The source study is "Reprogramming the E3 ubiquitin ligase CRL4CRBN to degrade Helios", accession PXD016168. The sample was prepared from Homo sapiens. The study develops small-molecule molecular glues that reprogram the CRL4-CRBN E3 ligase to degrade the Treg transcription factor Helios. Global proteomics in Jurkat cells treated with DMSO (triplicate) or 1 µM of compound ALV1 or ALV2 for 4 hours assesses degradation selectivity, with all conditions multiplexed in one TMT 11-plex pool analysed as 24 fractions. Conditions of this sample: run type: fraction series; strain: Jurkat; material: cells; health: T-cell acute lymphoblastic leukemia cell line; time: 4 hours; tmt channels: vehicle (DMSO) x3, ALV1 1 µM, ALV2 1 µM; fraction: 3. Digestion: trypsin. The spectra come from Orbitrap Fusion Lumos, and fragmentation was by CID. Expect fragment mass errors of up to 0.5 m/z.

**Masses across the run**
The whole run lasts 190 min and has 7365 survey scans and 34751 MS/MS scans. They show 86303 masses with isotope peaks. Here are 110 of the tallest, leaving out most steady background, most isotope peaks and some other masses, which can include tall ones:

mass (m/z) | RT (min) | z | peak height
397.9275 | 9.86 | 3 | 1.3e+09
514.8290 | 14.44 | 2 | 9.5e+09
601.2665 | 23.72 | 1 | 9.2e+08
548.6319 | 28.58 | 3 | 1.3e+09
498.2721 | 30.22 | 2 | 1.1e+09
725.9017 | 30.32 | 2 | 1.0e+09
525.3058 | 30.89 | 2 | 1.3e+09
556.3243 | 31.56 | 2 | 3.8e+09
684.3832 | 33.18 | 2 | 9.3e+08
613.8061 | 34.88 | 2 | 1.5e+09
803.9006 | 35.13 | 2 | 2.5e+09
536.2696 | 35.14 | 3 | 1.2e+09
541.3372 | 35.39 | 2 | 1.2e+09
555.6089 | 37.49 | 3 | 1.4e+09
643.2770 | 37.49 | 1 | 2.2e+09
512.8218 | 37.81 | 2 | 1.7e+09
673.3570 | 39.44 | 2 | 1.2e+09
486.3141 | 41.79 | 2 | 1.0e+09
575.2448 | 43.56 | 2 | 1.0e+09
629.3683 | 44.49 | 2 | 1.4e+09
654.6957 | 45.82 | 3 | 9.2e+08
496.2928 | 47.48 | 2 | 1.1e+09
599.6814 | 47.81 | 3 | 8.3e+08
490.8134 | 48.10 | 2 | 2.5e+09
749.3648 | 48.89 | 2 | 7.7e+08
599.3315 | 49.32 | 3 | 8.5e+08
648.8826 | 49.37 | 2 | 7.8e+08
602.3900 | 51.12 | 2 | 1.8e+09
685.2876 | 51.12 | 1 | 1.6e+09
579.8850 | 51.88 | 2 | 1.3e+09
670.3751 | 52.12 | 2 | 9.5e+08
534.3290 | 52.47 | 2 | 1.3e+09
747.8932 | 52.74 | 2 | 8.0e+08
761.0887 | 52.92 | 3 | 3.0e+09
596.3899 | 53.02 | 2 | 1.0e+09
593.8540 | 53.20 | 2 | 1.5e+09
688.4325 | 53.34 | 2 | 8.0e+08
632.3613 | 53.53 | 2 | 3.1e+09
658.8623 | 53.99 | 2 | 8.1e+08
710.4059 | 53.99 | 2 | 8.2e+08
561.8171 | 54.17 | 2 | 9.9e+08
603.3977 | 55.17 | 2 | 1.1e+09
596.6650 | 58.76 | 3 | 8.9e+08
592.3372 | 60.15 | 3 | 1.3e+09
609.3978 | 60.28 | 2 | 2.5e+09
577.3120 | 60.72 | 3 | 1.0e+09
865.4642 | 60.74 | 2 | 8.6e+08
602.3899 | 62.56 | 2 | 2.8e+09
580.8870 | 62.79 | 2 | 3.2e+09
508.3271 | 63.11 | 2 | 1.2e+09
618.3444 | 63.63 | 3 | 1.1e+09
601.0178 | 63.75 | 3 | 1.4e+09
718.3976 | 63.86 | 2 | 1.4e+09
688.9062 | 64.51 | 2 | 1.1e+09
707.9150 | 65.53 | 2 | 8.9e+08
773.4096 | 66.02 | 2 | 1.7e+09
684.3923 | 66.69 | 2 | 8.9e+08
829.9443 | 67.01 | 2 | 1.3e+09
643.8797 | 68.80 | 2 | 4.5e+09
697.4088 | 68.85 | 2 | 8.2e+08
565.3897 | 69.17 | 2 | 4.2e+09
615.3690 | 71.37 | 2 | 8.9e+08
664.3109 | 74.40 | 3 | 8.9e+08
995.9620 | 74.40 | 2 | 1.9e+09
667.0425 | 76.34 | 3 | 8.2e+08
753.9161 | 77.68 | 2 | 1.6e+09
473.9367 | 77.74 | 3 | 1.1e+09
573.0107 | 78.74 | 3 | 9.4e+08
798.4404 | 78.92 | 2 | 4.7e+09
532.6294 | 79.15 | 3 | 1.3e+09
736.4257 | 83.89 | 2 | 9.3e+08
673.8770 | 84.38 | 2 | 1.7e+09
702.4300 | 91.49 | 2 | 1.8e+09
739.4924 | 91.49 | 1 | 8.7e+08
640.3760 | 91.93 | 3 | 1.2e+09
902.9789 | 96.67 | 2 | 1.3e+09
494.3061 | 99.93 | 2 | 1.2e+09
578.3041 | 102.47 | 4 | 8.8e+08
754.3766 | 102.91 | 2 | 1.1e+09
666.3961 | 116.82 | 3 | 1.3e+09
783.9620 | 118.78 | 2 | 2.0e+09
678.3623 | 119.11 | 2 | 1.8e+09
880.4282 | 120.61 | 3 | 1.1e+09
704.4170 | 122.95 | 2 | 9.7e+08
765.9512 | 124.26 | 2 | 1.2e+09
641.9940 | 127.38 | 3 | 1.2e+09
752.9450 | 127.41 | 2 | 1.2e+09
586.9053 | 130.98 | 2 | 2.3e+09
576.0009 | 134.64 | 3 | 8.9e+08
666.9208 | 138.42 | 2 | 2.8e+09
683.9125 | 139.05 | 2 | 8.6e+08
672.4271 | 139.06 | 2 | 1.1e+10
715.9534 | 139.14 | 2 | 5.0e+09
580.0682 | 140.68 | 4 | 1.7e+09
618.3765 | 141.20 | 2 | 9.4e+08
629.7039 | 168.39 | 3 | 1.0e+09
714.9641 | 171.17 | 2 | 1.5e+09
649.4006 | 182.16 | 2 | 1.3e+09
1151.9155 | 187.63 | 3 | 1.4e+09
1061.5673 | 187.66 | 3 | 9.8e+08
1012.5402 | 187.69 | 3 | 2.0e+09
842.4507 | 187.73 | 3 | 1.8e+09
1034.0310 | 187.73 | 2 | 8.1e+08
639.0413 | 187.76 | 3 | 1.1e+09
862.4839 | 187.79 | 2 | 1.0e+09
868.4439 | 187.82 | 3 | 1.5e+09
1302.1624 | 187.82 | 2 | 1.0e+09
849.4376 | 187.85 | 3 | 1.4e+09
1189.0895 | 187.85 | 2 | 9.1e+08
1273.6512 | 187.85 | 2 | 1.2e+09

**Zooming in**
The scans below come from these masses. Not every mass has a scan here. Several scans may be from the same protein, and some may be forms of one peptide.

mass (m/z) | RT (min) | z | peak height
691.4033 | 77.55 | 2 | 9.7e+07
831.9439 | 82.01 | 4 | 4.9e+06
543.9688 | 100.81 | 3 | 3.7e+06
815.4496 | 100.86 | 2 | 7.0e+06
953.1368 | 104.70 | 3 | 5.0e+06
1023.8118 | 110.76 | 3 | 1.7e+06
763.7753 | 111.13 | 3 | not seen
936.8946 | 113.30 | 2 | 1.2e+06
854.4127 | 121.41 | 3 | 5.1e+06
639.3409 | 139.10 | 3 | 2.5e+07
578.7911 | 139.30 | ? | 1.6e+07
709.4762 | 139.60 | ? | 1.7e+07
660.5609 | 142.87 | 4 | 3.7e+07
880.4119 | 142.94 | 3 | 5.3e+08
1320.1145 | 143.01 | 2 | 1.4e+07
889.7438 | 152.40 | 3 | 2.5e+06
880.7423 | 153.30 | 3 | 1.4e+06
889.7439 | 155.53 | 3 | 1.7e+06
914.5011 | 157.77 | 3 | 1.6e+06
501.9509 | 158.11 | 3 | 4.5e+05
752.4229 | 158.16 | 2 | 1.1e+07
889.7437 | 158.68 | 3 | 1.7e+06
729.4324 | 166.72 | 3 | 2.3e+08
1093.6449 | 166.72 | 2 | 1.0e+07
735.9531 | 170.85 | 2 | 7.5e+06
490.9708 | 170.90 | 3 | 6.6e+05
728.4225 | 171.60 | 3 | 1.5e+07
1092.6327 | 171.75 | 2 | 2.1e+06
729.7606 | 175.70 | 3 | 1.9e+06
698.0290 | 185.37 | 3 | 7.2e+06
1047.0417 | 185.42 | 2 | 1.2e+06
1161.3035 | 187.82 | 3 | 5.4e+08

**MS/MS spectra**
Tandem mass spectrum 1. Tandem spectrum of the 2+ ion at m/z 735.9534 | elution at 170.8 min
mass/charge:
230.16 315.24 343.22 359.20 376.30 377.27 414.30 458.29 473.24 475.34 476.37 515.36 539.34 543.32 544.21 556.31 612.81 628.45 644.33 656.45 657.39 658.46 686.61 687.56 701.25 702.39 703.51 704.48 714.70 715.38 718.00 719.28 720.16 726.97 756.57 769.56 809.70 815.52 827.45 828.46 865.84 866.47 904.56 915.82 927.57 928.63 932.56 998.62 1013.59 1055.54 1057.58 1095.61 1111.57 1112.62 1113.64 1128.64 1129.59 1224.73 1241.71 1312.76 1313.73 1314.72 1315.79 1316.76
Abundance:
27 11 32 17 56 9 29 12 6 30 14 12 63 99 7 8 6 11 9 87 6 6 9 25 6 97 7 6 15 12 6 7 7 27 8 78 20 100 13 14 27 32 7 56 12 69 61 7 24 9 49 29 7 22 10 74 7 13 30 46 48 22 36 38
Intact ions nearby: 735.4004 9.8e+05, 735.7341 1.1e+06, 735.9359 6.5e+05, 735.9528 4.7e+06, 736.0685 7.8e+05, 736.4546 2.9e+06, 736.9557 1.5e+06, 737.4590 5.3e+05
Best match: [+229.1629]-LAEILYYK[+229.1629]
Confidence: very high
Other possibilities: -
Protein: Retinoblastoma-like protein 1 (RBL1, P28749)
Assigned peaks:
- 376.30: y1 +K[+229.1629]
- 539.34: y2 +Y
- 702.39: y3 +Y
- 815.52: y4 +L
- 928.63: y5 +I
- 1057.58: y6 +E
- 1128.64: y7 +A
- 343.22: b1 +[+229.1629]-L
- 414.30: b2 +A
- 543.32: b3 +E
- 656.45: b4 +I
- 769.56: b5 +L
- 932.56: b6 +Y
- 1095.61: b7 +Y
- 359.20: y1-NH3
- 1111.57: y7-NH3
- 315.24: a1
- 515.36: a3
- 628.45: a4
- 904.56: a6
- 726.97: parent-H2O++
- 377.27: y1 isotope
- 544.21: b3 isotope
- 657.39: b4 isotope
- 703.51: y3 isotope
- 1129.59: y7 isotope

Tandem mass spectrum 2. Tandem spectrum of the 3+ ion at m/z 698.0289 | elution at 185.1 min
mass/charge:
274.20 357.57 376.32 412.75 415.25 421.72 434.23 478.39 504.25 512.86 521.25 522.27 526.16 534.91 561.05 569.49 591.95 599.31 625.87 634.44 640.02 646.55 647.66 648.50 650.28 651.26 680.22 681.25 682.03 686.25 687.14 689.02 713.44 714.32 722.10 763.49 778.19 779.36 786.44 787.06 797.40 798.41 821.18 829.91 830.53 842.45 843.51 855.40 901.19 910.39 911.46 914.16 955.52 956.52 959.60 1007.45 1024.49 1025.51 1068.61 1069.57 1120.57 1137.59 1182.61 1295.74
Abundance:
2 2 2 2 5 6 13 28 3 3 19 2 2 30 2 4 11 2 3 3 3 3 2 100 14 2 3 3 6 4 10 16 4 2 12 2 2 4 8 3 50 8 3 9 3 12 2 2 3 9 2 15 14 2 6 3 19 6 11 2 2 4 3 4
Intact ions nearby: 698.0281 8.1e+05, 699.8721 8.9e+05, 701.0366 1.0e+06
Best match: [+229.1629]-NAPSDQLINIFESC[+57.0215]VR
Confidence: very high
Other possibilities: -
Protein: Retinoblastoma-like protein 1 (RBL1, P28749)
Assigned peaks:
- 274.20: y2 +VR
- 434.23: y3 +C[+57.0215]
- 521.25: y4 +S
- 650.28: y5 +E
- 797.40: y6 +F
- 910.39: y7 +I
- 1024.49: y8 +N
- 512.86: y8++
- 1137.59: y9 +I
- 569.49: y9++
- 625.87: y10++ +L
- 415.25: b2 +[+229.1629]-NA
- 599.31: b4 +PS
- 842.45: b6 +DQ
- 955.52: b7 +L
- 478.39: b7++
- 1068.61: b8 +I
- 534.91: b8++
- 1182.61: b9 +N
- 591.95: b9++
- 1295.74: b10 +I
- 648.50: b10++
- 722.10: b11++ +F
- 786.44: b12++ +E
- 829.91: b13++ +S
- 959.60: b15++ +C[+57.0215]V
- 779.36: y6-H2O
- 1007.45: y8-NH3
- 1120.57: y9-NH3
- 522.27: y4 isotope
- 651.26: y5 isotope
- 798.41: y6 isotope
- 843.51: b6 isotope
- 911.46: y7 isotope
- 956.52: b7 isotope
- 1025.51: y8 isotope
- 1069.57: b8 isotope

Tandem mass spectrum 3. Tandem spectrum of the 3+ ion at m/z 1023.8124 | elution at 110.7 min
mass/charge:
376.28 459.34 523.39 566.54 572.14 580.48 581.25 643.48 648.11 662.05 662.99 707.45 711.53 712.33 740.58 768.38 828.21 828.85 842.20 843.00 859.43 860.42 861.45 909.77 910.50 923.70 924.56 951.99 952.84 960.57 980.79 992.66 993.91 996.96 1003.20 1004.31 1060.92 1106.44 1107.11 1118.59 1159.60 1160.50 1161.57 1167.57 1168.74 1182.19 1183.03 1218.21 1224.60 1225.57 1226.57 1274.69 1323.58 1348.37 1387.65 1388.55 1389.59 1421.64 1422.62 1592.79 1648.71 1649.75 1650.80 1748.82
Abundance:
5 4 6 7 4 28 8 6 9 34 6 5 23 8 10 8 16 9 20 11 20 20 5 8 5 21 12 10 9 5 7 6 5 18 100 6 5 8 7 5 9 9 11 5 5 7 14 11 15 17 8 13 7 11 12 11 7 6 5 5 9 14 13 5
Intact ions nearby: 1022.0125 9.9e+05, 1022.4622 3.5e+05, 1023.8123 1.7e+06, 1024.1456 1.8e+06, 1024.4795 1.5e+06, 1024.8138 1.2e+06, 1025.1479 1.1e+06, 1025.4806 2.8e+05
Best match: [+229.1629]-YYSSEYHYVGGFYGGC[+57.0215]NEALM[+15.9949]K[+229.1629]
Confidence: very high
Other possibilities: -
Protein: Dipeptidyl peptidase 1 (CTSC, P53634)
Assigned peaks:
- 376.28: y1 +K[+229.1629]
- 523.39: y2 +M[+15.9949]
- 707.45: y4 +AL
- 1167.57: y8
- 1224.60: y9 +G
- 1387.65: y10 +Y
- 1648.71: y13 +GGF
- 1106.44: y17++
- 643.48: b3 +[+229.1629]-YYS
- 859.43: b5 +SE
- 1159.60: b7 +YH
- 580.48: b7++
- 662.05: b8++ +Y
- 1421.64: b9 +V
- 711.53: b9++
- 842.20: b12++ +GGF
- 923.70: b13++ +Y
- 951.99: b14++ +G
- 980.79: b15++ +G
- 1182.19: b18++ +C[+57.0215]NE
- 1161.57: y18-H2O++
- 1160.50: b7 isotope
- 1388.55: y10 isotope
- 1422.62: b9 isotope

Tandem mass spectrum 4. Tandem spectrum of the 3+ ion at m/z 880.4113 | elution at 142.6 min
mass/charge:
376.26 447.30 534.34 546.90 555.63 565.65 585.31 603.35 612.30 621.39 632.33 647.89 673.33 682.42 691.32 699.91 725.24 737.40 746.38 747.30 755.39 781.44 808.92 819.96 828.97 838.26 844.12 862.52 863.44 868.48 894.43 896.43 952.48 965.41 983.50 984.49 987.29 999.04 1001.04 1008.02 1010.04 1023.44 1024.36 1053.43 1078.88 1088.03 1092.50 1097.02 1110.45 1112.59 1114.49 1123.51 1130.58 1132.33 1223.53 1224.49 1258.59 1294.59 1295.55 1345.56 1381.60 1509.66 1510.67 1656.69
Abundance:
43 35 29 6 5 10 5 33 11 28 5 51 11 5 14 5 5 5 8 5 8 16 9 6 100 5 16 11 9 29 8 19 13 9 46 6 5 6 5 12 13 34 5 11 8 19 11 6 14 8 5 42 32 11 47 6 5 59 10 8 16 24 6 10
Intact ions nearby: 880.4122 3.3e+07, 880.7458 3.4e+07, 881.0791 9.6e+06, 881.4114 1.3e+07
Best match: [+229.1629]-SGEEDFESLASQFSDC[+57.0215]SSAK[+229.1629]
Confidence: very high
Other possibilities: -
Protein: Peptidyl-prolyl cis-trans isomerase NIMA-interacting 1 (PIN1, Q13526)
Assigned peaks:
- 376.26: y1 +K[+229.1629]
- 447.30: y2 +A
- 534.34: y3 +S
- 621.39: y4 +S
- 781.44: y5 +C[+57.0215]
- 896.43: y6 +D
- 983.50: y7 +S
- 1130.58: y8 +F
- 1258.59: y9 +Q
- 1345.56: y10 +S
- 673.33: y10++
- 808.92: y13++ +SLA
- 632.33: b4
- 894.43: b6 +DF
- 1023.44: b7 +E
- 1110.45: b8 +S
- 1223.53: b9 +L
- 612.30: b9++
- 1294.59: b10 +A
- 647.89: b10++
- 1381.60: b11 +S
- 691.32: b11++
- 1509.66: b12 +Q
- 755.39: b12++
- 1656.69: b13 +F
- 828.97: b13++
- 1010.04: b16++ +SDC[+57.0215]
- 1053.43: b17++ +S
- 1097.02: b18++ +S
- 1132.33: b19++ +A
- 965.41: y7-H2O
- 1112.59: y8-H2O
- 699.91: y11-H2O++
- 1092.50: b8-H2O
- 682.42: b11-H2O++
- 746.38: b12-H2O++
- 819.96: b13-H2O++
- 1001.04: b16-H2O++
- 1088.03: b18-H2O++
- 1123.51: b19-H2O++
- 984.49: y7 isotope
- 1024.36: b7 isotope
- 1224.49: b9 isotope
- 1295.55: b10 isotope
- 1510.67: b12 isotope

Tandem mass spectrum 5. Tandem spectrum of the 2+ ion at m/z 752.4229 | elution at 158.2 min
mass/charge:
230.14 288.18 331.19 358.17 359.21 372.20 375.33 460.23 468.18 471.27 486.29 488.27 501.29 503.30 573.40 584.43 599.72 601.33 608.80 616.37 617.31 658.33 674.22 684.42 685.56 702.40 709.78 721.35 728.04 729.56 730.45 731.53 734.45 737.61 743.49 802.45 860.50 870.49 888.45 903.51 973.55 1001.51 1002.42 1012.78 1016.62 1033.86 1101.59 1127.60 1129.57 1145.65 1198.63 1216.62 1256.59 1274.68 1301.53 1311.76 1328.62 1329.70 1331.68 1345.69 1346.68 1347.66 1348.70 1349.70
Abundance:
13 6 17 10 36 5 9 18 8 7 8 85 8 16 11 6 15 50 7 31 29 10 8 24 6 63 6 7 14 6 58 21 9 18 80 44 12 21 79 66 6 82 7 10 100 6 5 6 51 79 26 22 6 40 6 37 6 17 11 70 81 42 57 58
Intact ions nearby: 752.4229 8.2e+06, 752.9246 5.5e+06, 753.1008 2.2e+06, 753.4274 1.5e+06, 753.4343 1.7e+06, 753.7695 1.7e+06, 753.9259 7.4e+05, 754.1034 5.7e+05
Best match: [+229.1629]-EELTWLQSLR
Confidence: very high
Other possibilities: -
Protein: Testis-expressed protein 10 (TEX10, Q9NXF1)
Assigned peaks:
- 288.18: y2 +LR
- 375.33: y3 +S
- 503.30: y4 +Q
- 616.37: y5 +L
- 802.45: y6 +W
- 903.51: y7 +T
- 1016.62: y8 +L
- 1145.65: y9 +E
- 359.21: b1 +[+229.1629]-E
- 488.27: b2 +E
- 601.33: b3 +L
- 702.40: b4 +T
- 888.45: b5 +W
- 1001.51: b6 +L
- 1129.57: b7 +Q
- 1216.62: b8 +S
- 1329.70: b9 +L
- 358.17: y3-NH3
- 486.29: y4-NH3
- 1127.60: y9-H2O
- 471.27: b2-NH3
- 684.42: b4-H2O
- 870.49: b5-H2O
- 1198.63: b8-H2O
- 331.19: a1
- 460.23: a2
- 860.50: a5
- 973.55: a6
- 1101.59: a7
- 573.40: a3 or y9++
- 743.49: parent-H2O++
- 685.56: b4-H2O isotope
- 1002.42: b6 isotope

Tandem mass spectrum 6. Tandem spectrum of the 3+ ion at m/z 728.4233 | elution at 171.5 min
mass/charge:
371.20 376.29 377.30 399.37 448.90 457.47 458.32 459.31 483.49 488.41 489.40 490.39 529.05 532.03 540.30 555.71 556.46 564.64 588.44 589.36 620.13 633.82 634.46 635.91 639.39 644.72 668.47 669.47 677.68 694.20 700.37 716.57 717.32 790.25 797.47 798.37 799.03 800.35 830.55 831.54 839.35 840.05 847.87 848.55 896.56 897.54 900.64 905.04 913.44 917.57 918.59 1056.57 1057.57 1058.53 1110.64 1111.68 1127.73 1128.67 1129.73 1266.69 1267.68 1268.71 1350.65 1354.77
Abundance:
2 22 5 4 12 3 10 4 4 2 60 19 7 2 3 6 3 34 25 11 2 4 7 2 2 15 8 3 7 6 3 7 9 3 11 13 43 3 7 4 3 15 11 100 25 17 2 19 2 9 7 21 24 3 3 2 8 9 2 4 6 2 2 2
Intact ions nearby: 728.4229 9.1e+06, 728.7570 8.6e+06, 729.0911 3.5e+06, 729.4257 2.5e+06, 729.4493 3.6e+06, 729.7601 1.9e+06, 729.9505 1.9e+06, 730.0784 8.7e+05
Best match: [+229.1629]-DIPIEVC[+57.0215]PISNQVLK[+229.1629]
Confidence: very high
Other possibilities: -
Protein: Adenosine deaminase 2 (ADA2, Q9NZK5)
Assigned peaks:
- 376.29: y1 +K[+229.1629]
- 489.40: y2 +L
- 588.44: y3 +V
- 716.57: y4 +Q
- 830.55: y5 +N
- 917.57: y6 +S
- 1127.73: y8 +PI
- 564.64: y8++
- 644.72: y9++ +C[+57.0215]
- 458.32: b2 +[+229.1629]-DI
- 668.47: b4 +PI
- 797.47: b5 +E
- 896.56: b6 +V
- 448.90: b6++
- 1056.57: b7 +C[+57.0215]
- 529.05: b7++
- 1266.69: b9 +PI
- 633.82: b9++
- 798.37: b12++ +SNQ
- 847.87: b13++ +V
- 900.64: y6-NH3
- 377.30: y1 isotope
- 490.39: y2 isotope
- 589.36: y3 isotope
- 669.47: b4 isotope
- 831.54: y5 isotope
- 897.54: b6 isotope

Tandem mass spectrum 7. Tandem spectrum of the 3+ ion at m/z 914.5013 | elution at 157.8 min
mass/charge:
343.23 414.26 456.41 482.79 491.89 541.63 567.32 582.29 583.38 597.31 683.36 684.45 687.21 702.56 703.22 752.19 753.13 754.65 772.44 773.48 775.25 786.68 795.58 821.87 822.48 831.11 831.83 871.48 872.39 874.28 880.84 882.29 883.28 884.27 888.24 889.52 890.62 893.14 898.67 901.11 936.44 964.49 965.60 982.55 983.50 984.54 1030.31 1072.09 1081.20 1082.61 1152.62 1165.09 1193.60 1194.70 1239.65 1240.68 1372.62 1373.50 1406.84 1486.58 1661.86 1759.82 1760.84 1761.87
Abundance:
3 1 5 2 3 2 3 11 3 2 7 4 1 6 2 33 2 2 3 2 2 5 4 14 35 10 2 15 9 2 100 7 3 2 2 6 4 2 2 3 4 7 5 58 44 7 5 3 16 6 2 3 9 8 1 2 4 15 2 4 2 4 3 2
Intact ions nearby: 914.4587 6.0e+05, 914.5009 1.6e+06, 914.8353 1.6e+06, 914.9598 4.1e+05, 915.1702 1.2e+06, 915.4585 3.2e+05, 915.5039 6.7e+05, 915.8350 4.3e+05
Best match: [+229.1629]-LAQEEAPGPAPLVSAVPMATPAPAAR
Confidence: high
Other possibilities: -
Protein: Calmodulin-regulated spectrin-associated protein 3 (CAMSAP3, Q9P1Y5)
Assigned peaks:
- 582.29: y6
- 683.36: y7 +T
- 982.55: y10 +PMA
- 491.89: y10++
- 1152.62: y12 +AV
- 1239.65: y13 +S
- 936.44: y20++
- 343.23: b1 +[+229.1629]-L
- 871.48: b6
- 1193.60: b10
- 597.31: b10++
- 752.19: b13++ +PLV
- 795.58: b14++ +S
- 831.11: b15++ +A
- 1759.82: b16 +V
- 880.84: b16++
- 1030.31: b19++ +PMA
- 964.49: y10-H2O
- 821.87: b15-H2O++
- 772.44: a5
- 583.38: y6 isotope
- 684.45: y7 isotope
- 872.39: b6 isotope
- 965.60: y10-H2O isotope
- 983.50: y10 isotope
- 1194.70: b10 isotope
- 1760.84: b16 isotope

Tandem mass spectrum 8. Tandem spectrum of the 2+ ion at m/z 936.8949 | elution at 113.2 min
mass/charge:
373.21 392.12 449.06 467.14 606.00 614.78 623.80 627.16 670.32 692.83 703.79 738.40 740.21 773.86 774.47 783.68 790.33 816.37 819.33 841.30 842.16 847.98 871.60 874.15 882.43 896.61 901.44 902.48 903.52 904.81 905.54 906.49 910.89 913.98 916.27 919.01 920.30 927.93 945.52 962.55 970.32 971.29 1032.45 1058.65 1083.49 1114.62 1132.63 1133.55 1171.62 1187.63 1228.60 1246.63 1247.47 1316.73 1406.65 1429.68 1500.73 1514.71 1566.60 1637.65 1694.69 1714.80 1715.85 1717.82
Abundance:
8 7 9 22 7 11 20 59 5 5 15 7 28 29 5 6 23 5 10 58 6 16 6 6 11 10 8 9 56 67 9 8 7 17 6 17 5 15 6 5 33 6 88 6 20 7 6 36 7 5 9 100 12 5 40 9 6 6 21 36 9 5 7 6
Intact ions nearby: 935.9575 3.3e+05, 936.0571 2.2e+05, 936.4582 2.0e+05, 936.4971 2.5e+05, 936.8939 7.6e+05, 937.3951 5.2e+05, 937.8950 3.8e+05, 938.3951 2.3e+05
Best match: none found

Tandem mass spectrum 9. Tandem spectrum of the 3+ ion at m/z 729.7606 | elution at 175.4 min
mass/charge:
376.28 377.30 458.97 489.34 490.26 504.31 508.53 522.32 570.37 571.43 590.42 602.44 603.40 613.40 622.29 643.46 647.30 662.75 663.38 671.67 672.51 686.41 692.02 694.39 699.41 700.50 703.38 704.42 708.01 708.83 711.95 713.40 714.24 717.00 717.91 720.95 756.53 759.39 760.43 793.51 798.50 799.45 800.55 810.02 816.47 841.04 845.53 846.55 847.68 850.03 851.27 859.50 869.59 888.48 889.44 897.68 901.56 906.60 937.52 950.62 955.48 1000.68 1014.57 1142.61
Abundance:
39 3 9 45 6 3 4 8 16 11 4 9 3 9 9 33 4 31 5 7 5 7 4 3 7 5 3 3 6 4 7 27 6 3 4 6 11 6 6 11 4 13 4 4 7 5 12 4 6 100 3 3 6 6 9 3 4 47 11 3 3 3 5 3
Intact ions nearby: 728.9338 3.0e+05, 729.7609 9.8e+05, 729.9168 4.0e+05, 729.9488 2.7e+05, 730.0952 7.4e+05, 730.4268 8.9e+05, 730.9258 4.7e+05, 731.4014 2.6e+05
Best match: [+229.1629]-SVIEQ[+0.9840]GGIQTVDQLIK[+229.1629]
Confidence: high
Other possibilities: -
Protein: Programmed cell death 6-interacting protein (PDCD6IP, Q8WUM4)
Assigned peaks:
- 376.28: y1 +K[+229.1629]
- 489.34: y2 +I
- 602.44: y3 +L
- 845.53: y5 +DQ
- 901.56: b7
- 1014.57: b8 +I
- 1142.61: b9 +Q
- 622.29: b10++ +T
- 793.51: b13++ +VDQ
- 850.03: b14++ +L
- 906.60: b15++ +I
- 713.40: y4-NH3
- 756.53: y12-H2O++
- 613.40: b10-H2O++
- 662.75: b11-H2O++
- 377.30: y1 isotope
- 490.26: y2 isotope
- 603.40: y3 isotope
- 714.24: y4-NH3 isotope
- 846.55: y5 isotope

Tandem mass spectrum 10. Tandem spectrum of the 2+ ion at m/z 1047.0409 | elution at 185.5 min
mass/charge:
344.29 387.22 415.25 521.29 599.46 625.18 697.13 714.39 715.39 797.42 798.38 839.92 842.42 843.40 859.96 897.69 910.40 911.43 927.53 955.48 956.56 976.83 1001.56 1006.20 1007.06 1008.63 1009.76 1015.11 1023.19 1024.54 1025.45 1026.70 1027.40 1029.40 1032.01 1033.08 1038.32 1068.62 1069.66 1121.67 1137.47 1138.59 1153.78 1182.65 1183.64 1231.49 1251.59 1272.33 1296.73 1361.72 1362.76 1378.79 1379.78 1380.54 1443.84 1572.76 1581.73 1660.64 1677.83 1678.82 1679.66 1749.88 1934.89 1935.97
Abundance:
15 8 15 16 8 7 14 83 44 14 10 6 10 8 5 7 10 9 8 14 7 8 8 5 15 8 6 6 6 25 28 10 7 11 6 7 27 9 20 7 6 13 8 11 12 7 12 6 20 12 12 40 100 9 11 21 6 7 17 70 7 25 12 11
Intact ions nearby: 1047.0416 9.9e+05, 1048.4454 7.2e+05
Compared with scan 2, this peptide measures about 1.00 Da heavier. Recurring here: scan 2's b2, b4, b6, b7, b8, y4, y6 and y7.
Best match: [+229.1629]-NAPSDQLIN[+0.9840]IFESC[+57.0215]VR
Confidence: high
Other possibilities: -
Protein: Retinoblastoma-like protein 1 (RBL1, P28749)
Assigned peaks:
- 521.29: y4
- 797.42: y6 +FE
- 910.40: y7 +I
- 1025.45: y8 +N[+0.9840]
- 1138.59: y9 +I
- 1251.59: y10 +L
- 1379.78: y11 +Q
- 1581.73: y13 +SD
- 1678.82: y14 +P
- 839.92: y14++
- 1749.88: y15 +A
- 344.29: b1 +[+229.1629]-N
- 415.25: b2 +A
- 599.46: b4 +PS
- 714.39: b5 +D
- 842.42: b6 +Q
- 955.48: b7 +L
- 1068.62: b8 +I
- 1183.64: b9 +N[+0.9840]
- 1296.73: b10 +I
- 1443.84: b11 +F
- 1572.76: b12 +E
- 1121.67: y9-NH3
- 1361.72: y11-H2O
- 387.22: a2
- 927.53: a7
- 1038.32: parent-H2O++
- 715.39: b5 isotope
- 956.56: b7 isotope
- 1362.76: y11-H2O isotope
- 1679.66: y14 isotope

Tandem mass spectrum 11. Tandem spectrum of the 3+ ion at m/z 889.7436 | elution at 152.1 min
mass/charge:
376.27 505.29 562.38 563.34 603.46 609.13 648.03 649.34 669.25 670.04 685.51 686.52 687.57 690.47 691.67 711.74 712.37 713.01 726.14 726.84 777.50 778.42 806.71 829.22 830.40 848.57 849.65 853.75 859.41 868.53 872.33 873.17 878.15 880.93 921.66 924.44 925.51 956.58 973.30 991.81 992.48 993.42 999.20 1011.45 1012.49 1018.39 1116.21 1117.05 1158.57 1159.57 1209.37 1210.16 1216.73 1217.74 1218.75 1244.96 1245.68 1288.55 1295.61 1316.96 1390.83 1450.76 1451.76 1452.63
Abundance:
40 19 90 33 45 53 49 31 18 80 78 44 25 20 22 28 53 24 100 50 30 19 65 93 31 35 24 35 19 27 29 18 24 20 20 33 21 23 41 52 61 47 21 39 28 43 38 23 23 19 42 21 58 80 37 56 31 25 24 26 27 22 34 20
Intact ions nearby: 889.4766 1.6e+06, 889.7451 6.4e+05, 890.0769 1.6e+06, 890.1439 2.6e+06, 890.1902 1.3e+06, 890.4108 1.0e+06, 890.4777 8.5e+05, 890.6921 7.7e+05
Best match: [+229.1629]-SGEEDFESLASQFSDC[+57.0215]SS[+27.9949]AK[+229.1629]
Confidence: very low
Other possibilities: -
Protein: Peptidyl-prolyl cis-trans isomerase NIMA-interacting 1 (PIN1, Q13526), if the peptide is right
Assigned peaks:
- 376.27: y1 +K[+229.1629]
- 562.38: y3 +S[+27.9949]A
- 649.34: y4 +S
- 924.44: y6 +DC[+57.0215]
- 1011.45: y7 +S
- 1158.57: y8 +F
- 1018.39: y16++
- 648.03: b10++
- 691.67: b11++ +S
- 829.22: b13++ +QF
- 872.33: b14++ +S
- 563.34: y3 isotope
- 925.51: y6 isotope
- 1012.49: y7 isotope
- 1159.57: y8 isotope

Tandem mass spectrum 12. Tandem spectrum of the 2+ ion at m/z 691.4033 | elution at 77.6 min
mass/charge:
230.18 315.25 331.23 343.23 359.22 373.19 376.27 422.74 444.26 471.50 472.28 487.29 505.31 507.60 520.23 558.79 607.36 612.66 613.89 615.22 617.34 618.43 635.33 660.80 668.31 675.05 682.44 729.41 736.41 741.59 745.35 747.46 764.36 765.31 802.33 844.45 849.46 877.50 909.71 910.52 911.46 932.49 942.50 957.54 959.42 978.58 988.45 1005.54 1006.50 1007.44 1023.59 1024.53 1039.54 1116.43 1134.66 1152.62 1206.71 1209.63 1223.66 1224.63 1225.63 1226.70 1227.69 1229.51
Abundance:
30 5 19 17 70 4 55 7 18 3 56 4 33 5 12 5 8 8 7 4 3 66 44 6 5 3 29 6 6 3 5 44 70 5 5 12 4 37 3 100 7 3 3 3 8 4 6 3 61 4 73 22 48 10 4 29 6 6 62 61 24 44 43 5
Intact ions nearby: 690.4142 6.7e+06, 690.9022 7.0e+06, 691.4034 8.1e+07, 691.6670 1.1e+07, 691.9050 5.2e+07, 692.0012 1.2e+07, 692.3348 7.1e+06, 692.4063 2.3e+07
Best match: [+229.1629]-EIYELEK[+229.1629]
Confidence: very high
Other possibilities: -
Protein: Mitochondrial assembly of ribosomal large subunit protein 1 (MALSU1, Q96EH3)
Assigned peaks:
- 376.27: y1 +K[+229.1629]
- 505.31: y2 +E
- 618.43: y3 +L
- 747.46: y4 +E
- 910.52: y5 +Y
- 1023.59: y6 +I
- 359.22: b1 +[+229.1629]-E
- 472.28: b2 +I
- 635.33: b3 +Y
- 764.36: b4 +E
- 877.50: b5 +L
- 1006.50: b6 +E
- 487.29: y2-H2O
- 729.41: y4-H2O
- 1005.54: y6-H2O
- 617.34: b3-H2O
- 988.45: b6-H2O
- 331.23: a1
- 444.26: a2
- 607.36: a3
- 736.41: a4
- 849.46: a5
- 978.58: a6
- 682.44: parent-H2O++
- 765.31: b4 isotope
- 911.46: y5 isotope
- 1007.44: b6 isotope
- 1024.53: y6 isotope

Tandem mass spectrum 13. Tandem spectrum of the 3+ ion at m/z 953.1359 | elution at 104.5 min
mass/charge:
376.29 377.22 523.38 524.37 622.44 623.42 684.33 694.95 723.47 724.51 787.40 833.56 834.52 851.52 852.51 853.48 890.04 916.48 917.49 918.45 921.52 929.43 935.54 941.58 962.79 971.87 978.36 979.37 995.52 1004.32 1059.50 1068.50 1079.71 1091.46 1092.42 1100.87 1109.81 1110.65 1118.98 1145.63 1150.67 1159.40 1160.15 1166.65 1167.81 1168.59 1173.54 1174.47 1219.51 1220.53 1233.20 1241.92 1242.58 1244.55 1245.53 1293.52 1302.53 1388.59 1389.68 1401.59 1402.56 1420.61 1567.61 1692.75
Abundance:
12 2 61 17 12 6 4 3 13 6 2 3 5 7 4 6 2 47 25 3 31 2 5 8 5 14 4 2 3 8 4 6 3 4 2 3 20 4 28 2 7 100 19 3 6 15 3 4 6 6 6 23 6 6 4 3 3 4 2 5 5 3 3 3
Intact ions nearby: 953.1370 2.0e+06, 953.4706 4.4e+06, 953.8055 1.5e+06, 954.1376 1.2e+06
Best match: [+229.1629]-VEQNSEPC[+57.0215]AGSSSESDLQTVFK[+229.1629]
Confidence: very high
Other possibilities: -
Protein: Putative E3 ubiquitin-protein ligase UBR7 (UBR7, Q8N806)
Assigned peaks:
- 376.29: y1 +K[+229.1629]
- 523.38: y2 +F
- 622.44: y3 +V
- 723.47: y4 +T
- 851.52: y5 +Q
- 1166.65: y8 +SDL
- 971.87: y16++
- 787.40: b5
- 916.48: b6 +E
- 1173.54: b8 +PC[+57.0215]
- 1244.55: b9 +A
- 1388.59: b11 +GS
- 694.95: b11++
- 890.04: b15++
- 1118.98: b19++
- 1241.92: b21++ +VF
- 833.56: y5-H2O
- 1109.81: b19-H2O++
- 1159.40: b20-H2O++
- 377.22: y1 isotope
- 524.37: y2 isotope
- 623.42: y3 isotope
- 724.51: y4 isotope
- 852.51: y5 isotope
- 917.49: b6 isotope
- 1245.53: b9 isotope
- 1389.68: b11 isotope

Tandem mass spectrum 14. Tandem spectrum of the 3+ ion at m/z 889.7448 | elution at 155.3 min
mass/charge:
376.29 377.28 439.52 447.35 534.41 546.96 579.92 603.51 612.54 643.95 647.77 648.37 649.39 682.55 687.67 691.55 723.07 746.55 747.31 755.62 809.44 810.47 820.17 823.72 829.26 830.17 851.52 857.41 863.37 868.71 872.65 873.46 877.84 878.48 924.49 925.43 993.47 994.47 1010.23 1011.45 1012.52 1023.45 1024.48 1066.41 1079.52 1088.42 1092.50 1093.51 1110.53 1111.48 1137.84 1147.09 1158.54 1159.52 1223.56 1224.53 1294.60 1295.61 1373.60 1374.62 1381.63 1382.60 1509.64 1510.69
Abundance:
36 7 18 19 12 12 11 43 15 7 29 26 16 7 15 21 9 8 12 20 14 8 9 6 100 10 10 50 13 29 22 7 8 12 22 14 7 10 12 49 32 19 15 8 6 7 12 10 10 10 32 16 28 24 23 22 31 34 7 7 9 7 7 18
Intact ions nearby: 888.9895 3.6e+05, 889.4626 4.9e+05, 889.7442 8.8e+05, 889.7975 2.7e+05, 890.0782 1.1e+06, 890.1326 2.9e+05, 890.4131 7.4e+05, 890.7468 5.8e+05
Relative to scan 4, the neutral mass is about 28.00 Da heavier. Shared peaks include that scan's b11, b11++, b12, b12++, b13++, y1, y2 and y3. Moved by the same mass: scan 4's y4 to 649.39, y5 to 809.44, y6 to 924.49, y7 to 1011.45, y8 to 1158.54.
Best match: [+229.1629]-SGEEDFESLASQFSDC[+57.0215]S[+27.9949]SAK[+229.1629]
Confidence: moderate
Other possibilities: [+229.1629]-SGEEDFESLASQFSDC[+57.0215]SS[+27.9949]AK[+229.1629] (very low)
Protein: Peptidyl-prolyl cis-trans isomerase NIMA-interacting 1 (PIN1, Q13526)
Assigned peaks for the first candidate:
- 376.29: y1 +K[+229.1629]
- 447.35: y2 +A
- 534.41: y3 +S
- 649.39: y4 +S[+27.9949]
- 809.44: y5 +C[+57.0215]
- 924.49: y6 +D
- 1011.45: y7 +S
- 1158.54: y8 +F
- 579.92: y8++
- 643.95: y9++ +Q
- 1373.60: y10 +S
- 687.67: y10++
- 723.07: y11++ +A
- 747.31: b5
- 1023.45: b7 +FE
- 1110.53: b8 +S
- 1223.56: b9 +L
- 1294.60: b10 +A
- 647.77: b10++
- 1381.63: b11 +S
- 691.55: b11++
- 1509.64: b12 +Q
- 755.62: b12++
- 829.26: b13++ +F
- 872.65: b14++ +S
- 993.47: y7-H2O
- 994.47: y7-NH3
- 878.48: y14-H2O++
- 1092.50: b8-H2O
- 682.55: b11-H2O++
- 746.55: b12-H2O++
- 863.37: b14-H2O++
- 377.28: y1 isotope
- 810.47: y5 isotope
- 925.43: y6 isotope
- 1012.52: y7 isotope
- 1024.48: b7 isotope
- 1093.51: b8-H2O isotope
- 1159.52: y8 isotope
- 1224.53: b9 isotope
- 1374.62: y10 isotope
- 1382.60: b11 isotope

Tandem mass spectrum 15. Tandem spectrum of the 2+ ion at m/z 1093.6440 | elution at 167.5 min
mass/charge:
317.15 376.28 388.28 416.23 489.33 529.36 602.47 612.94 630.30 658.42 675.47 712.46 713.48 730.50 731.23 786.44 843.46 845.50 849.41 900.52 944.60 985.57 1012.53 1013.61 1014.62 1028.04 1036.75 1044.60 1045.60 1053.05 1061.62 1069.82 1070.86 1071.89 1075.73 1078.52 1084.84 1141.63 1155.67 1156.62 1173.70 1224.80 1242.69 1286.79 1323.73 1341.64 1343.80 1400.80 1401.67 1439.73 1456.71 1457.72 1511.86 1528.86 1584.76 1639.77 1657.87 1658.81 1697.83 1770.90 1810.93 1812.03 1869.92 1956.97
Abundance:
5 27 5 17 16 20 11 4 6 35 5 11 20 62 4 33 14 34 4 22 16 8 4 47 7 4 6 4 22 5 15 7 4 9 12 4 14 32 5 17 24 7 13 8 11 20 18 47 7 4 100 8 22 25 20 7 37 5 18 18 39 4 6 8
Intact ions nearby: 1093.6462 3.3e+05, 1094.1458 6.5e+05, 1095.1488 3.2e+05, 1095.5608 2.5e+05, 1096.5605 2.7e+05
Against scan 9, the neutral mass is about 0.99 Da lighter. Recurring here: that scan's y1, y2, y3 and y5.
Best match: [+229.1629]-SVIEQGGIQTVDQLIK[+229.1629]
Confidence: very high
Other possibilities: -
Protein: Programmed cell death 6-interacting protein (PDCD6IP, Q8WUM4)
Assigned peaks:
- 376.28: y1 +K[+229.1629]
- 489.33: y2 +I
- 602.47: y3 +L
- 730.50: y4 +Q
- 845.50: y5 +D
- 944.60: y6 +V
- 1045.60: y7 +T
- 1173.70: y8 +Q
- 1286.79: y9 +I
- 1343.80: y10 +G
- 1400.80: y11 +G
- 1528.86: y12 +Q
- 1657.87: y13 +E
- 1770.90: y14 +I
- 1869.92: y15 +V
- 317.15: b1 +[+229.1629]-S
- 416.23: b2 +V
- 529.36: b3 +I
- 658.42: b4 +E
- 786.44: b5 +Q
- 843.46: b6 +G
- 900.52: b7 +G
- 1013.61: b8 +I
- 1141.63: b9 +Q
- 1242.69: b10 +T
- 1341.64: b11 +V
- 1456.71: b12 +D
- 1584.76: b13 +Q
- 1697.83: b14 +L
- 1810.93: b15 +I
- 712.46: y4-H2O
- 713.48: y4-NH3
- 1155.67: y8-H2O
- 1156.62: y8-NH3
- 1511.86: y12-NH3
- 1639.77: y13-H2O
- 1224.80: b10-H2O
- 1323.73: b11-H2O
- 1439.73: b12-NH3
- 388.28: a2
- 630.30: a4
- 985.57: a8
- 1084.84: parent-H2O++
- 1014.62: b8 isotope
- 1401.67: y11 isotope
- 1457.72: b12 isotope
- 1658.81: y13 isotope
- 1812.03: b15 isotope

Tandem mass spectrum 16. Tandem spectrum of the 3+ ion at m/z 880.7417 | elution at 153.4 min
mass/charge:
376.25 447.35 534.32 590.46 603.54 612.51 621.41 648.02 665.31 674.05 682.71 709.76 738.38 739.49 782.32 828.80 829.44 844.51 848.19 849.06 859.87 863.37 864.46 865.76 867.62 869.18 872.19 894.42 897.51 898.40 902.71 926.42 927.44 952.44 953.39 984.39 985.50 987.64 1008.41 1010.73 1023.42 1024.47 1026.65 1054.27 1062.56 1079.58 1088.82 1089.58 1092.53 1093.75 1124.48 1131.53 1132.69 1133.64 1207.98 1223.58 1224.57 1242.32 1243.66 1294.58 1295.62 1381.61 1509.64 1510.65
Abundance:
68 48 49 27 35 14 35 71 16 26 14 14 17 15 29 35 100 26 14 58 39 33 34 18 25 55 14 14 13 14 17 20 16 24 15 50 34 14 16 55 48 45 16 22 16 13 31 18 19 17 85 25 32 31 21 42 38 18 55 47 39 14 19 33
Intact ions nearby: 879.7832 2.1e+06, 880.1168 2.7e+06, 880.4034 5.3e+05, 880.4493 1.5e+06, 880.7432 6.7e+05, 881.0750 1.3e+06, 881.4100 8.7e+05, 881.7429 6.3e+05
Best match: none found

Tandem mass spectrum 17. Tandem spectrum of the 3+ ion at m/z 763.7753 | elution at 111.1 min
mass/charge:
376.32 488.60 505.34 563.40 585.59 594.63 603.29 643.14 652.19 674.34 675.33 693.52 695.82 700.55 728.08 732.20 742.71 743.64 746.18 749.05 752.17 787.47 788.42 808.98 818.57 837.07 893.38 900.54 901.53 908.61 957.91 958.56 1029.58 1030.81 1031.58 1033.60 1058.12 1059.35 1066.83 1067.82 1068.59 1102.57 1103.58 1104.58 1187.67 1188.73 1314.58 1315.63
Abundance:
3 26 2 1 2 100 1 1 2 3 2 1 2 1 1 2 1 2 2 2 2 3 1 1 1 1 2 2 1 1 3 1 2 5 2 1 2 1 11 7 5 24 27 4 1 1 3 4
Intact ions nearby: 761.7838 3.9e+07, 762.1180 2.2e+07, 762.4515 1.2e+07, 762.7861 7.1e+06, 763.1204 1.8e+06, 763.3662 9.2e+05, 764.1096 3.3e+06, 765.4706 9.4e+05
Best match: [+229.1629]-GGMGAALLSDPDK[+229.1629]IEK[+229.1629]
Confidence: very high
Other possibilities: -
Protein: tRNA-dihydrouridine(20) synthase [NAD(P)+]-like (DUS2, Q9NX74)
Assigned peaks:
- 376.32: y1 +K[+229.1629]
- 488.60: y4++ +K[+229.1629]IE
- 594.63: y6++ +PD
- 674.34: b6
- 787.47: b7 +L
- 900.54: b8 +L
- 1102.57: b10 +SD
- 1314.58: b12 +PD
- 788.42: b7 isotope

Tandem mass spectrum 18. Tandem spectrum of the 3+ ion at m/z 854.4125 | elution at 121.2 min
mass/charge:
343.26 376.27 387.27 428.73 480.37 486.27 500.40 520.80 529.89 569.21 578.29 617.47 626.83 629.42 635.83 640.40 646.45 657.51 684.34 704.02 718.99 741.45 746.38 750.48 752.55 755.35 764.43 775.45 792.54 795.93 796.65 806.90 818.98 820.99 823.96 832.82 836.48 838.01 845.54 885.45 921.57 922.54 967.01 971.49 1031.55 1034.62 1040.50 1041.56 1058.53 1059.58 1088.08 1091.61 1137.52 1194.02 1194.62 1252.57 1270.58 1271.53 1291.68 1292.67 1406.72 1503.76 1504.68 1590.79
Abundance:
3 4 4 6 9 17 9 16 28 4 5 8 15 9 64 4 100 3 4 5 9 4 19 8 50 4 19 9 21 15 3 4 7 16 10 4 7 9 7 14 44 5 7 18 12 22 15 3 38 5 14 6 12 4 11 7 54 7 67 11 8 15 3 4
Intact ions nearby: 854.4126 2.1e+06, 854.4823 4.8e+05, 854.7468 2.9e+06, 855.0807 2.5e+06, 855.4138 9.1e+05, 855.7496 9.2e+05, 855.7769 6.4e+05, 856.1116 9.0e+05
Best match: [+229.1629]-IHC[+57.0215]TDDSPDPC[+57.0215]IEYELVLR
Confidence: very high
Other possibilities: -
Protein: Translation initiation factor eIF2 assembly protein (CDC123, O75794)
Assigned peaks:
- 387.27: y3 +VLR
- 500.40: y4 +L
- 629.42: y5 +E
- 792.54: y6 +Y
- 921.57: y7 +E
- 1034.62: y8 +I
- 1194.62: y9 +C[+57.0215]
- 1291.68: y10 +P
- 646.45: y10++
- 1406.72: y11 +D
- 704.02: y11++
- 1503.76: y12 +P
- 752.55: y12++
- 1590.79: y13 +S
- 795.93: y13++
- 343.26: b1 +[+229.1629]-I
- 480.37: b2 +H
- 640.40: b3 +C[+57.0215]
- 741.45: b4 +T
- 428.73: b5++ +D
- 971.49: b6 +D
- 486.27: b6++
- 1058.53: b7 +S
- 529.89: b7++
- 578.29: b8++ +P
- 1270.58: b9 +D
- 635.83: b9++
- 684.34: b10++ +P
- 764.43: b11++ +C[+57.0215]
- 820.99: b12++ +I
- 885.45: b13++ +E
- 967.01: b14++ +Y
- 1031.55: b15++ +E
- 1088.08: b16++ +L
- 1194.02: b18++ +VL
- 775.45: y6-NH3
- 1040.50: b7-H2O
- 1252.57: b9-H2O
- 626.83: b9-H2O++
- 755.35: b11-H2O++
- 1137.52: b17++ or b8-H2O
- 922.54: y7 isotope
- 1059.58: b7 isotope
- 1271.53: b9 isotope
- 1292.67: y10 isotope
- 1504.68: y12 isotope

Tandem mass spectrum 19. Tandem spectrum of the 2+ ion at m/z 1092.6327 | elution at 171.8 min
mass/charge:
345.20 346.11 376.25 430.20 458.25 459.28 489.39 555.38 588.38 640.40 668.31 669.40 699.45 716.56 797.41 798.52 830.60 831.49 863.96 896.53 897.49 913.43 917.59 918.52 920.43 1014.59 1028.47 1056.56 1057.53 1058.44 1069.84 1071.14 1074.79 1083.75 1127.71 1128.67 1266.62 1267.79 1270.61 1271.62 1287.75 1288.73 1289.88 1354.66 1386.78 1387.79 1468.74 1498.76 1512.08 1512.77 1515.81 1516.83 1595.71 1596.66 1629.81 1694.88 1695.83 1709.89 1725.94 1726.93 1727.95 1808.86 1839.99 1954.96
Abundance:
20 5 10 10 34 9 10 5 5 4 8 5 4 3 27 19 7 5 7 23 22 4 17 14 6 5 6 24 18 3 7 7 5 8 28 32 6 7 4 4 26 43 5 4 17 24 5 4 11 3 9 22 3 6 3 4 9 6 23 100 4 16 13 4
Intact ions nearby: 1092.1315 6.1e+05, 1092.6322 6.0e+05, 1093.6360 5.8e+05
Relative to scan 6, this peptide measures about 1.00 Da heavier. Shared peaks include that scan's b5, b6, b7, b9, y1, y2, y3 and y4.
Best match: [+229.1629]-DIPIEVC[+57.0215]PISN[+0.9840]QVLK[+229.1629]
Confidence: low
Other possibilities: [+229.1629]-DIPIEVC[+57.0215]PISNQVLK[+229.1629] picked at isotope +1 (very low)
Protein: Adenosine deaminase 2 (ADA2, Q9NZK5)
Assigned peaks for the first candidate:
- 376.25: y1 +K[+229.1629]
- 489.39: y2 +L
- 588.38: y3 +V
- 716.56: y4 +Q
- 831.49: y5 +N[+0.9840]
- 918.52: y6 +S
- 1128.67: y8 +PI
- 1288.73: y9 +C[+57.0215]
- 1387.79: y10 +V
- 1516.83: y11 +E
- 1629.81: y12 +I
- 1726.93: y13 +P
- 863.96: y13++
- 1839.99: y14 +I
- 920.43: y14++
- 345.20: b1 +[+229.1629]-D
- 458.25: b2 +I
- 555.38: b3 +P
- 668.31: b4 +I
- 797.41: b5 +E
- 896.53: b6 +V
- 1056.56: b7 +C[+57.0215]
- 1266.62: b9 +PI
- 1468.74: b11 +SN[+0.9840]
- 1695.83: b13 +QV
- 1808.86: b14 +L
- 699.45: y4-NH3
- 1014.59: y7-NH3
- 1270.61: y9-H2O
- 1271.62: y9-NH3
- 1498.76: y11-H2O
- 1709.89: y13-NH3
- 430.20: a2
- 640.40: a4
- 1028.47: a7
- 1083.75: parent-H2O++
- 459.28: b2 isotope
- 1057.53: b7 isotope
- 1289.88: y9 isotope
- 1727.95: y13 isotope

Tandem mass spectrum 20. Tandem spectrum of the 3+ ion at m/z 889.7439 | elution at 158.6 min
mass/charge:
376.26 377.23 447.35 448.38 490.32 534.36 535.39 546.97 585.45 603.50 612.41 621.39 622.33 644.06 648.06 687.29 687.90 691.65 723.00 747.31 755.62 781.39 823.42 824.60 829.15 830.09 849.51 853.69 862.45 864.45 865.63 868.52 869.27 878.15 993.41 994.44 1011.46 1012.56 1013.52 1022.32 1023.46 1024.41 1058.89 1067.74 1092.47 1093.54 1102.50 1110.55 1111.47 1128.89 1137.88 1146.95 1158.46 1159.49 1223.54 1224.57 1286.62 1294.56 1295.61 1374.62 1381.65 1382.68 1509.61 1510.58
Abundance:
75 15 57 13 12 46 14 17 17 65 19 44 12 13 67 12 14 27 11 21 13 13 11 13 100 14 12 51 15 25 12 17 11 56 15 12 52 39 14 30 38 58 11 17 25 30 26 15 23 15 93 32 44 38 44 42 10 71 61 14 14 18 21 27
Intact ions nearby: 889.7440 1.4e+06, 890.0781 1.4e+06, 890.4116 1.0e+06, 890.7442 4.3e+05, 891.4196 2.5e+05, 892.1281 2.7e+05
Relative to scan 4, the neutral mass is about 28.00 Da heavier. Recurring here: scan 4's b12, b12++, b13++, y1, y2, y3, y4 and y5. Shifted by that mass, divided by the ion's charge: that scan's b16++ to 1024.41, b17++ to 1067.74, y7 to 1011.46, y8 to 1158.46, y9 to 1286.62.
Best match: [+229.1629]-SGEEDFESLASQFS[+27.9949]DC[+57.0215]SSAK[+229.1629]
Confidence: high
Other possibilities: -
Protein: Peptidyl-prolyl cis-trans isomerase NIMA-interacting 1 (PIN1, Q13526)
Assigned peaks:
- 376.26: y1 +K[+229.1629]
- 447.35: y2 +A
- 534.36: y3 +S
- 621.39: y4 +S
- 781.39: y5 +C[+57.0215]
- 1011.46: y7 +S[+27.9949]D
- 1158.46: y8 +F
- 1286.62: y9 +Q
- 644.06: y9++
- 687.29: y10++ +S
- 723.00: y11++ +A
- 747.31: b5
- 1023.46: b7 +FE
- 1110.55: b8 +S
- 1223.54: b9 +L
- 612.41: b9++
- 1294.56: b10 +A
- 648.06: b10++
- 1381.65: b11 +S
- 691.65: b11++
- 1509.61: b12 +Q
- 755.62: b12++
- 829.15: b13++ +F
- 1024.41: b16++ +S[+27.9949]DC[+57.0215]
- 1067.74: b17++ +S
- 1146.95: b19++ +SA
- 993.41: y7-H2O
- 1092.47: b8-H2O
- 377.23: y1 isotope
- 448.38: y2 isotope
- 535.39: y3 isotope
- 622.33: y4 isotope
- 1012.56: y7 isotope
- 1159.49: y8 isotope
- 1224.57: b9 isotope
- 1295.61: b10 isotope

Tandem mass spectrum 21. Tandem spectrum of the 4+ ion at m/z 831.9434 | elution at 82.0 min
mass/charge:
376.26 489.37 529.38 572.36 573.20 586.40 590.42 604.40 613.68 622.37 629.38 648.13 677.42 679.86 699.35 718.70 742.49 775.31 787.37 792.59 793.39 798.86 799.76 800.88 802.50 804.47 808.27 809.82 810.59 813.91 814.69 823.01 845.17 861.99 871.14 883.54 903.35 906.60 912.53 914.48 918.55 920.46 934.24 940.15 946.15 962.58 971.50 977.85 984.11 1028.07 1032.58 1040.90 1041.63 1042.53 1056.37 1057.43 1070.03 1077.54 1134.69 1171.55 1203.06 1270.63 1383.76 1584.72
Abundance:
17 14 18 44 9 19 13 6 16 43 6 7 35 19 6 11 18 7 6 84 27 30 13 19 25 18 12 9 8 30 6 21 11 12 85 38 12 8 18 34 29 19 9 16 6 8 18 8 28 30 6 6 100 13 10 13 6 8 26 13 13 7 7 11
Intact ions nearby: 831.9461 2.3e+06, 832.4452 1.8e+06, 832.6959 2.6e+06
Best match: [+229.1629]-NIDGIGDQEVIK[+229.1629]PEN[+0.9840]GEHQDSTLK[+229.1629]
Confidence: very high
Other possibilities: -
Protein: Putative E3 ubiquitin-protein ligase UBR7 (UBR7, Q8N806)
Assigned peaks:
- 376.26: y1 +K[+229.1629]
- 489.37: y2 +L
- 590.42: y3 +T
- 677.42: y4 +S
- 792.59: y5 +D
- 920.46: y6 +Q
- 622.37: y9++ +GEH
- 1584.72: y12 +PEN[+0.9840]
- 971.50: y13++ +K[+229.1629]
- 648.13: y13+++
- 1028.07: y14++ +I
- 1077.54: y15++ +V
- 718.70: y15+++
- 804.47: y17+++ +QE
- 918.55: y21+++
- 572.36: b3 +[+229.1629]-NID
- 629.38: b4 +G
- 742.49: b5 +I
- 914.48: b7 +GD
- 1171.55: b9 +QE
- 586.40: b9++
- 1270.63: b10 +V
- 1383.76: b11 +I
- 871.14: b12++ +K[+229.1629]
- 1041.63: b15++ +PEN[+0.9840]
- 1070.03: b16++ +G
- 1134.69: b17++ +E
- 1203.06: b18++ +H
- 802.50: b18+++
- 845.17: b19+++ +Q
- 883.54: b20+++ +D
- 946.15: b22+++ +ST
- 962.58: y13-H2O++
- 1032.58: b15-H2O++
- 529.38: y7++ or y12+++
- 679.86: y10++ or y14-H2O+++
- 861.99: b12-H2O++ or y19+++
- 912.53: b21+++ or y21-H2O+++
- 984.11: b14++ or b23+++
- 573.20: b3 isotope
- 793.39: y5 isotope

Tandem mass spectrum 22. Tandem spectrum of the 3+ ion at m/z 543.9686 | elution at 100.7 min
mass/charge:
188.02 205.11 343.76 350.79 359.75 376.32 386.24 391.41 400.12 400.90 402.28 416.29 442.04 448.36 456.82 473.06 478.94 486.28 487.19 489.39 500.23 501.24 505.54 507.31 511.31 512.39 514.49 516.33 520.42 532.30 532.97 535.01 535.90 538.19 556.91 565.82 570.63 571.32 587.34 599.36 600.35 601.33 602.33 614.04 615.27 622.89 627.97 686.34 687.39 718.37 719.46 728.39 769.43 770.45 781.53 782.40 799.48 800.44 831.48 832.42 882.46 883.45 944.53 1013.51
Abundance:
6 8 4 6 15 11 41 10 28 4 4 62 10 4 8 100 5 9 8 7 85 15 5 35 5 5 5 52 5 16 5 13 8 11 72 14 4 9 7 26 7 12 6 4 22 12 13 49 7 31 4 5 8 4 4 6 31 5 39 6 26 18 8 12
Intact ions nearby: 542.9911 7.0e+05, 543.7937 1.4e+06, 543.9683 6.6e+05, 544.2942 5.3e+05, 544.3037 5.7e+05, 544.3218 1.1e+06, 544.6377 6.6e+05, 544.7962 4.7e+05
Best match: [+229.1629]-SQSWILSVNPNR
Confidence: very high
Other possibilities: -
Protein: Testis-expressed protein 10 (TEX10, Q9NXF1)
Assigned peaks:
- 386.24: y3 +PNR
- 500.23: y4 +N
- 599.36: y5 +V
- 686.34: y6 +S
- 343.76: y6++
- 799.48: y7 +L
- 400.12: y7++
- 456.82: y8++ +I
- 532.30: b3 +[+229.1629]-SQS
- 718.37: b4 +W
- 359.75: b4++
- 831.48: b5 +I
- 416.29: b5++
- 944.53: b6 +L
- 473.06: b6++
- 516.33: b7++ +S
- 565.82: b8++ +V
- 622.89: b9++ +N
- 728.39: b11++ +PN
- 782.40: y7-NH3
- 391.41: y7-H2O++
- 507.31: b7-H2O++
- 556.91: b8-H2O++
- 614.04: b9-H2O++
- 538.19: parent-H2O+++
- 501.24: y4 isotope
- 600.35: y5 isotope
- 687.39: y6 isotope
- 800.44: y7 isotope
- 832.42: b5 isotope

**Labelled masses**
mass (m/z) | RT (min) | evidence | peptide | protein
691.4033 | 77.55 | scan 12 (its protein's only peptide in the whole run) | [+229.1629]-EIYELEK[+229.1629] | MALSU1 (rests on one peptide)
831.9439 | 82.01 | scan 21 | [+229.1629]-NIDGIGDQEVIK[+229.1629]PEN[+0.9840]GEHQDSTLK[+229.1629] | UBR7
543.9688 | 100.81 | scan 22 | [+229.1629]-SQSWILSVNPNR | TEX10
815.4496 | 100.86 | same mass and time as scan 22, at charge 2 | [+229.1629]-SQSWILSVNPNR | TEX10
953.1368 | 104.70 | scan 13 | [+229.1629]-VEQNSEPC[+57.0215]AGSSSESDLQTVFK[+229.1629] | UBR7
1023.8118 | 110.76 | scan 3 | [+229.1629]-YYSSEYHYVGGFYGGC[+57.0215]NEALM[+15.9949]K[+229.1629] | CTSC
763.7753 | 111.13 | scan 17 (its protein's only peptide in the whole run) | [+229.1629]-GGMGAALLSDPDK[+229.1629]IEK[+229.1629] | DUS2 (rests on one peptide)
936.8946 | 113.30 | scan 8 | no label | -
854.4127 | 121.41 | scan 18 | [+229.1629]-IHC[+57.0215]TDDSPDPC[+57.0215]IEYELVLR | CDC123
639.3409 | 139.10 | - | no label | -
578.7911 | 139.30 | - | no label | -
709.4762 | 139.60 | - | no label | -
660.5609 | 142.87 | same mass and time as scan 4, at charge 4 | [+229.1629]-SGEEDFESLASQFSDC[+57.0215]SSAK[+229.1629] | PIN1
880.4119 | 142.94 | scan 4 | [+229.1629]-SGEEDFESLASQFSDC[+57.0215]SSAK[+229.1629] | PIN1
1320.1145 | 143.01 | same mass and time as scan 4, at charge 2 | [+229.1629]-SGEEDFESLASQFSDC[+57.0215]SSAK[+229.1629] | PIN1
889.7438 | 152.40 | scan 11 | [+229.1629]-SGEEDFESLASQFSDC[+57.0215]SS[+27.9949]AK[+229.1629] (only a guess) | PIN1, if the peptide is right
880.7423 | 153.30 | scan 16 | no label | -
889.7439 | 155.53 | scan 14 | [+229.1629]-SGEEDFESLASQFSDC[+57.0215]S[+27.9949]SAK[+229.1629] (site uncertain) | PIN1
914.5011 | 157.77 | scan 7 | [+229.1629]-LAQEEAPGPAPLVSAVPMATPAPAAR | CAMSAP3
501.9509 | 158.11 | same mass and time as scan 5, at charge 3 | [+229.1629]-EELTWLQSLR | TEX10
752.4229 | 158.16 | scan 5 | [+229.1629]-EELTWLQSLR | TEX10
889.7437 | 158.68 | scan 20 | [+229.1629]-SGEEDFESLASQFS[+27.9949]DC[+57.0215]SSAK[+229.1629] | PIN1
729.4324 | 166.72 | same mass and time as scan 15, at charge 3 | [+229.1629]-SVIEQGGIQTVDQLIK[+229.1629] | PDCD6IP
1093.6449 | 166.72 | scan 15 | [+229.1629]-SVIEQGGIQTVDQLIK[+229.1629] | PDCD6IP
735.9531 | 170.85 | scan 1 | [+229.1629]-LAEILYYK[+229.1629] | RBL1
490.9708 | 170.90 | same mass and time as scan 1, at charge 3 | [+229.1629]-LAEILYYK[+229.1629] | RBL1
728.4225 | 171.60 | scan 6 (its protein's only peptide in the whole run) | [+229.1629]-DIPIEVC[+57.0215]PISNQVLK[+229.1629] | ADA2 (rests on one peptide)
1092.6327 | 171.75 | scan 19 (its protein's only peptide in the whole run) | [+229.1629]-DIPIEVC[+57.0215]PISN[+0.9840]QVLK[+229.1629] (uncertain) | ADA2 (rests on one peptide)
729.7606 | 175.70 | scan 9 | [+229.1629]-SVIEQ[+0.9840]GGIQTVDQLIK[+229.1629] | PDCD6IP
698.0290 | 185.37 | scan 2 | [+229.1629]-NAPSDQLINIFESC[+57.0215]VR | RBL1
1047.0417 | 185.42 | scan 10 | [+229.1629]-NAPSDQLIN[+0.9840]IFESC[+57.0215]VR | RBL1
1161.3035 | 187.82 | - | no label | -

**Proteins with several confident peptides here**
- Scans 1, 2 and 10: 2 peptides of Retinoblastoma-like protein 1 (RBL1, P28749). These scans cover residues 406-421 and 463-470 of its 1068 residues.
- Scans 5 and 22: 2 peptides of Testis-expressed protein 10 (TEX10, Q9NXF1). These scans cover residues 205-216 and 694-703 of its 929 residues.
- Scans 13 and 21: 2 peptides of Putative E3 ubiquitin-protein ligase UBR7 (UBR7, Q8N806). These scans cover residues 214-237 and 253-274 of its 425 residues.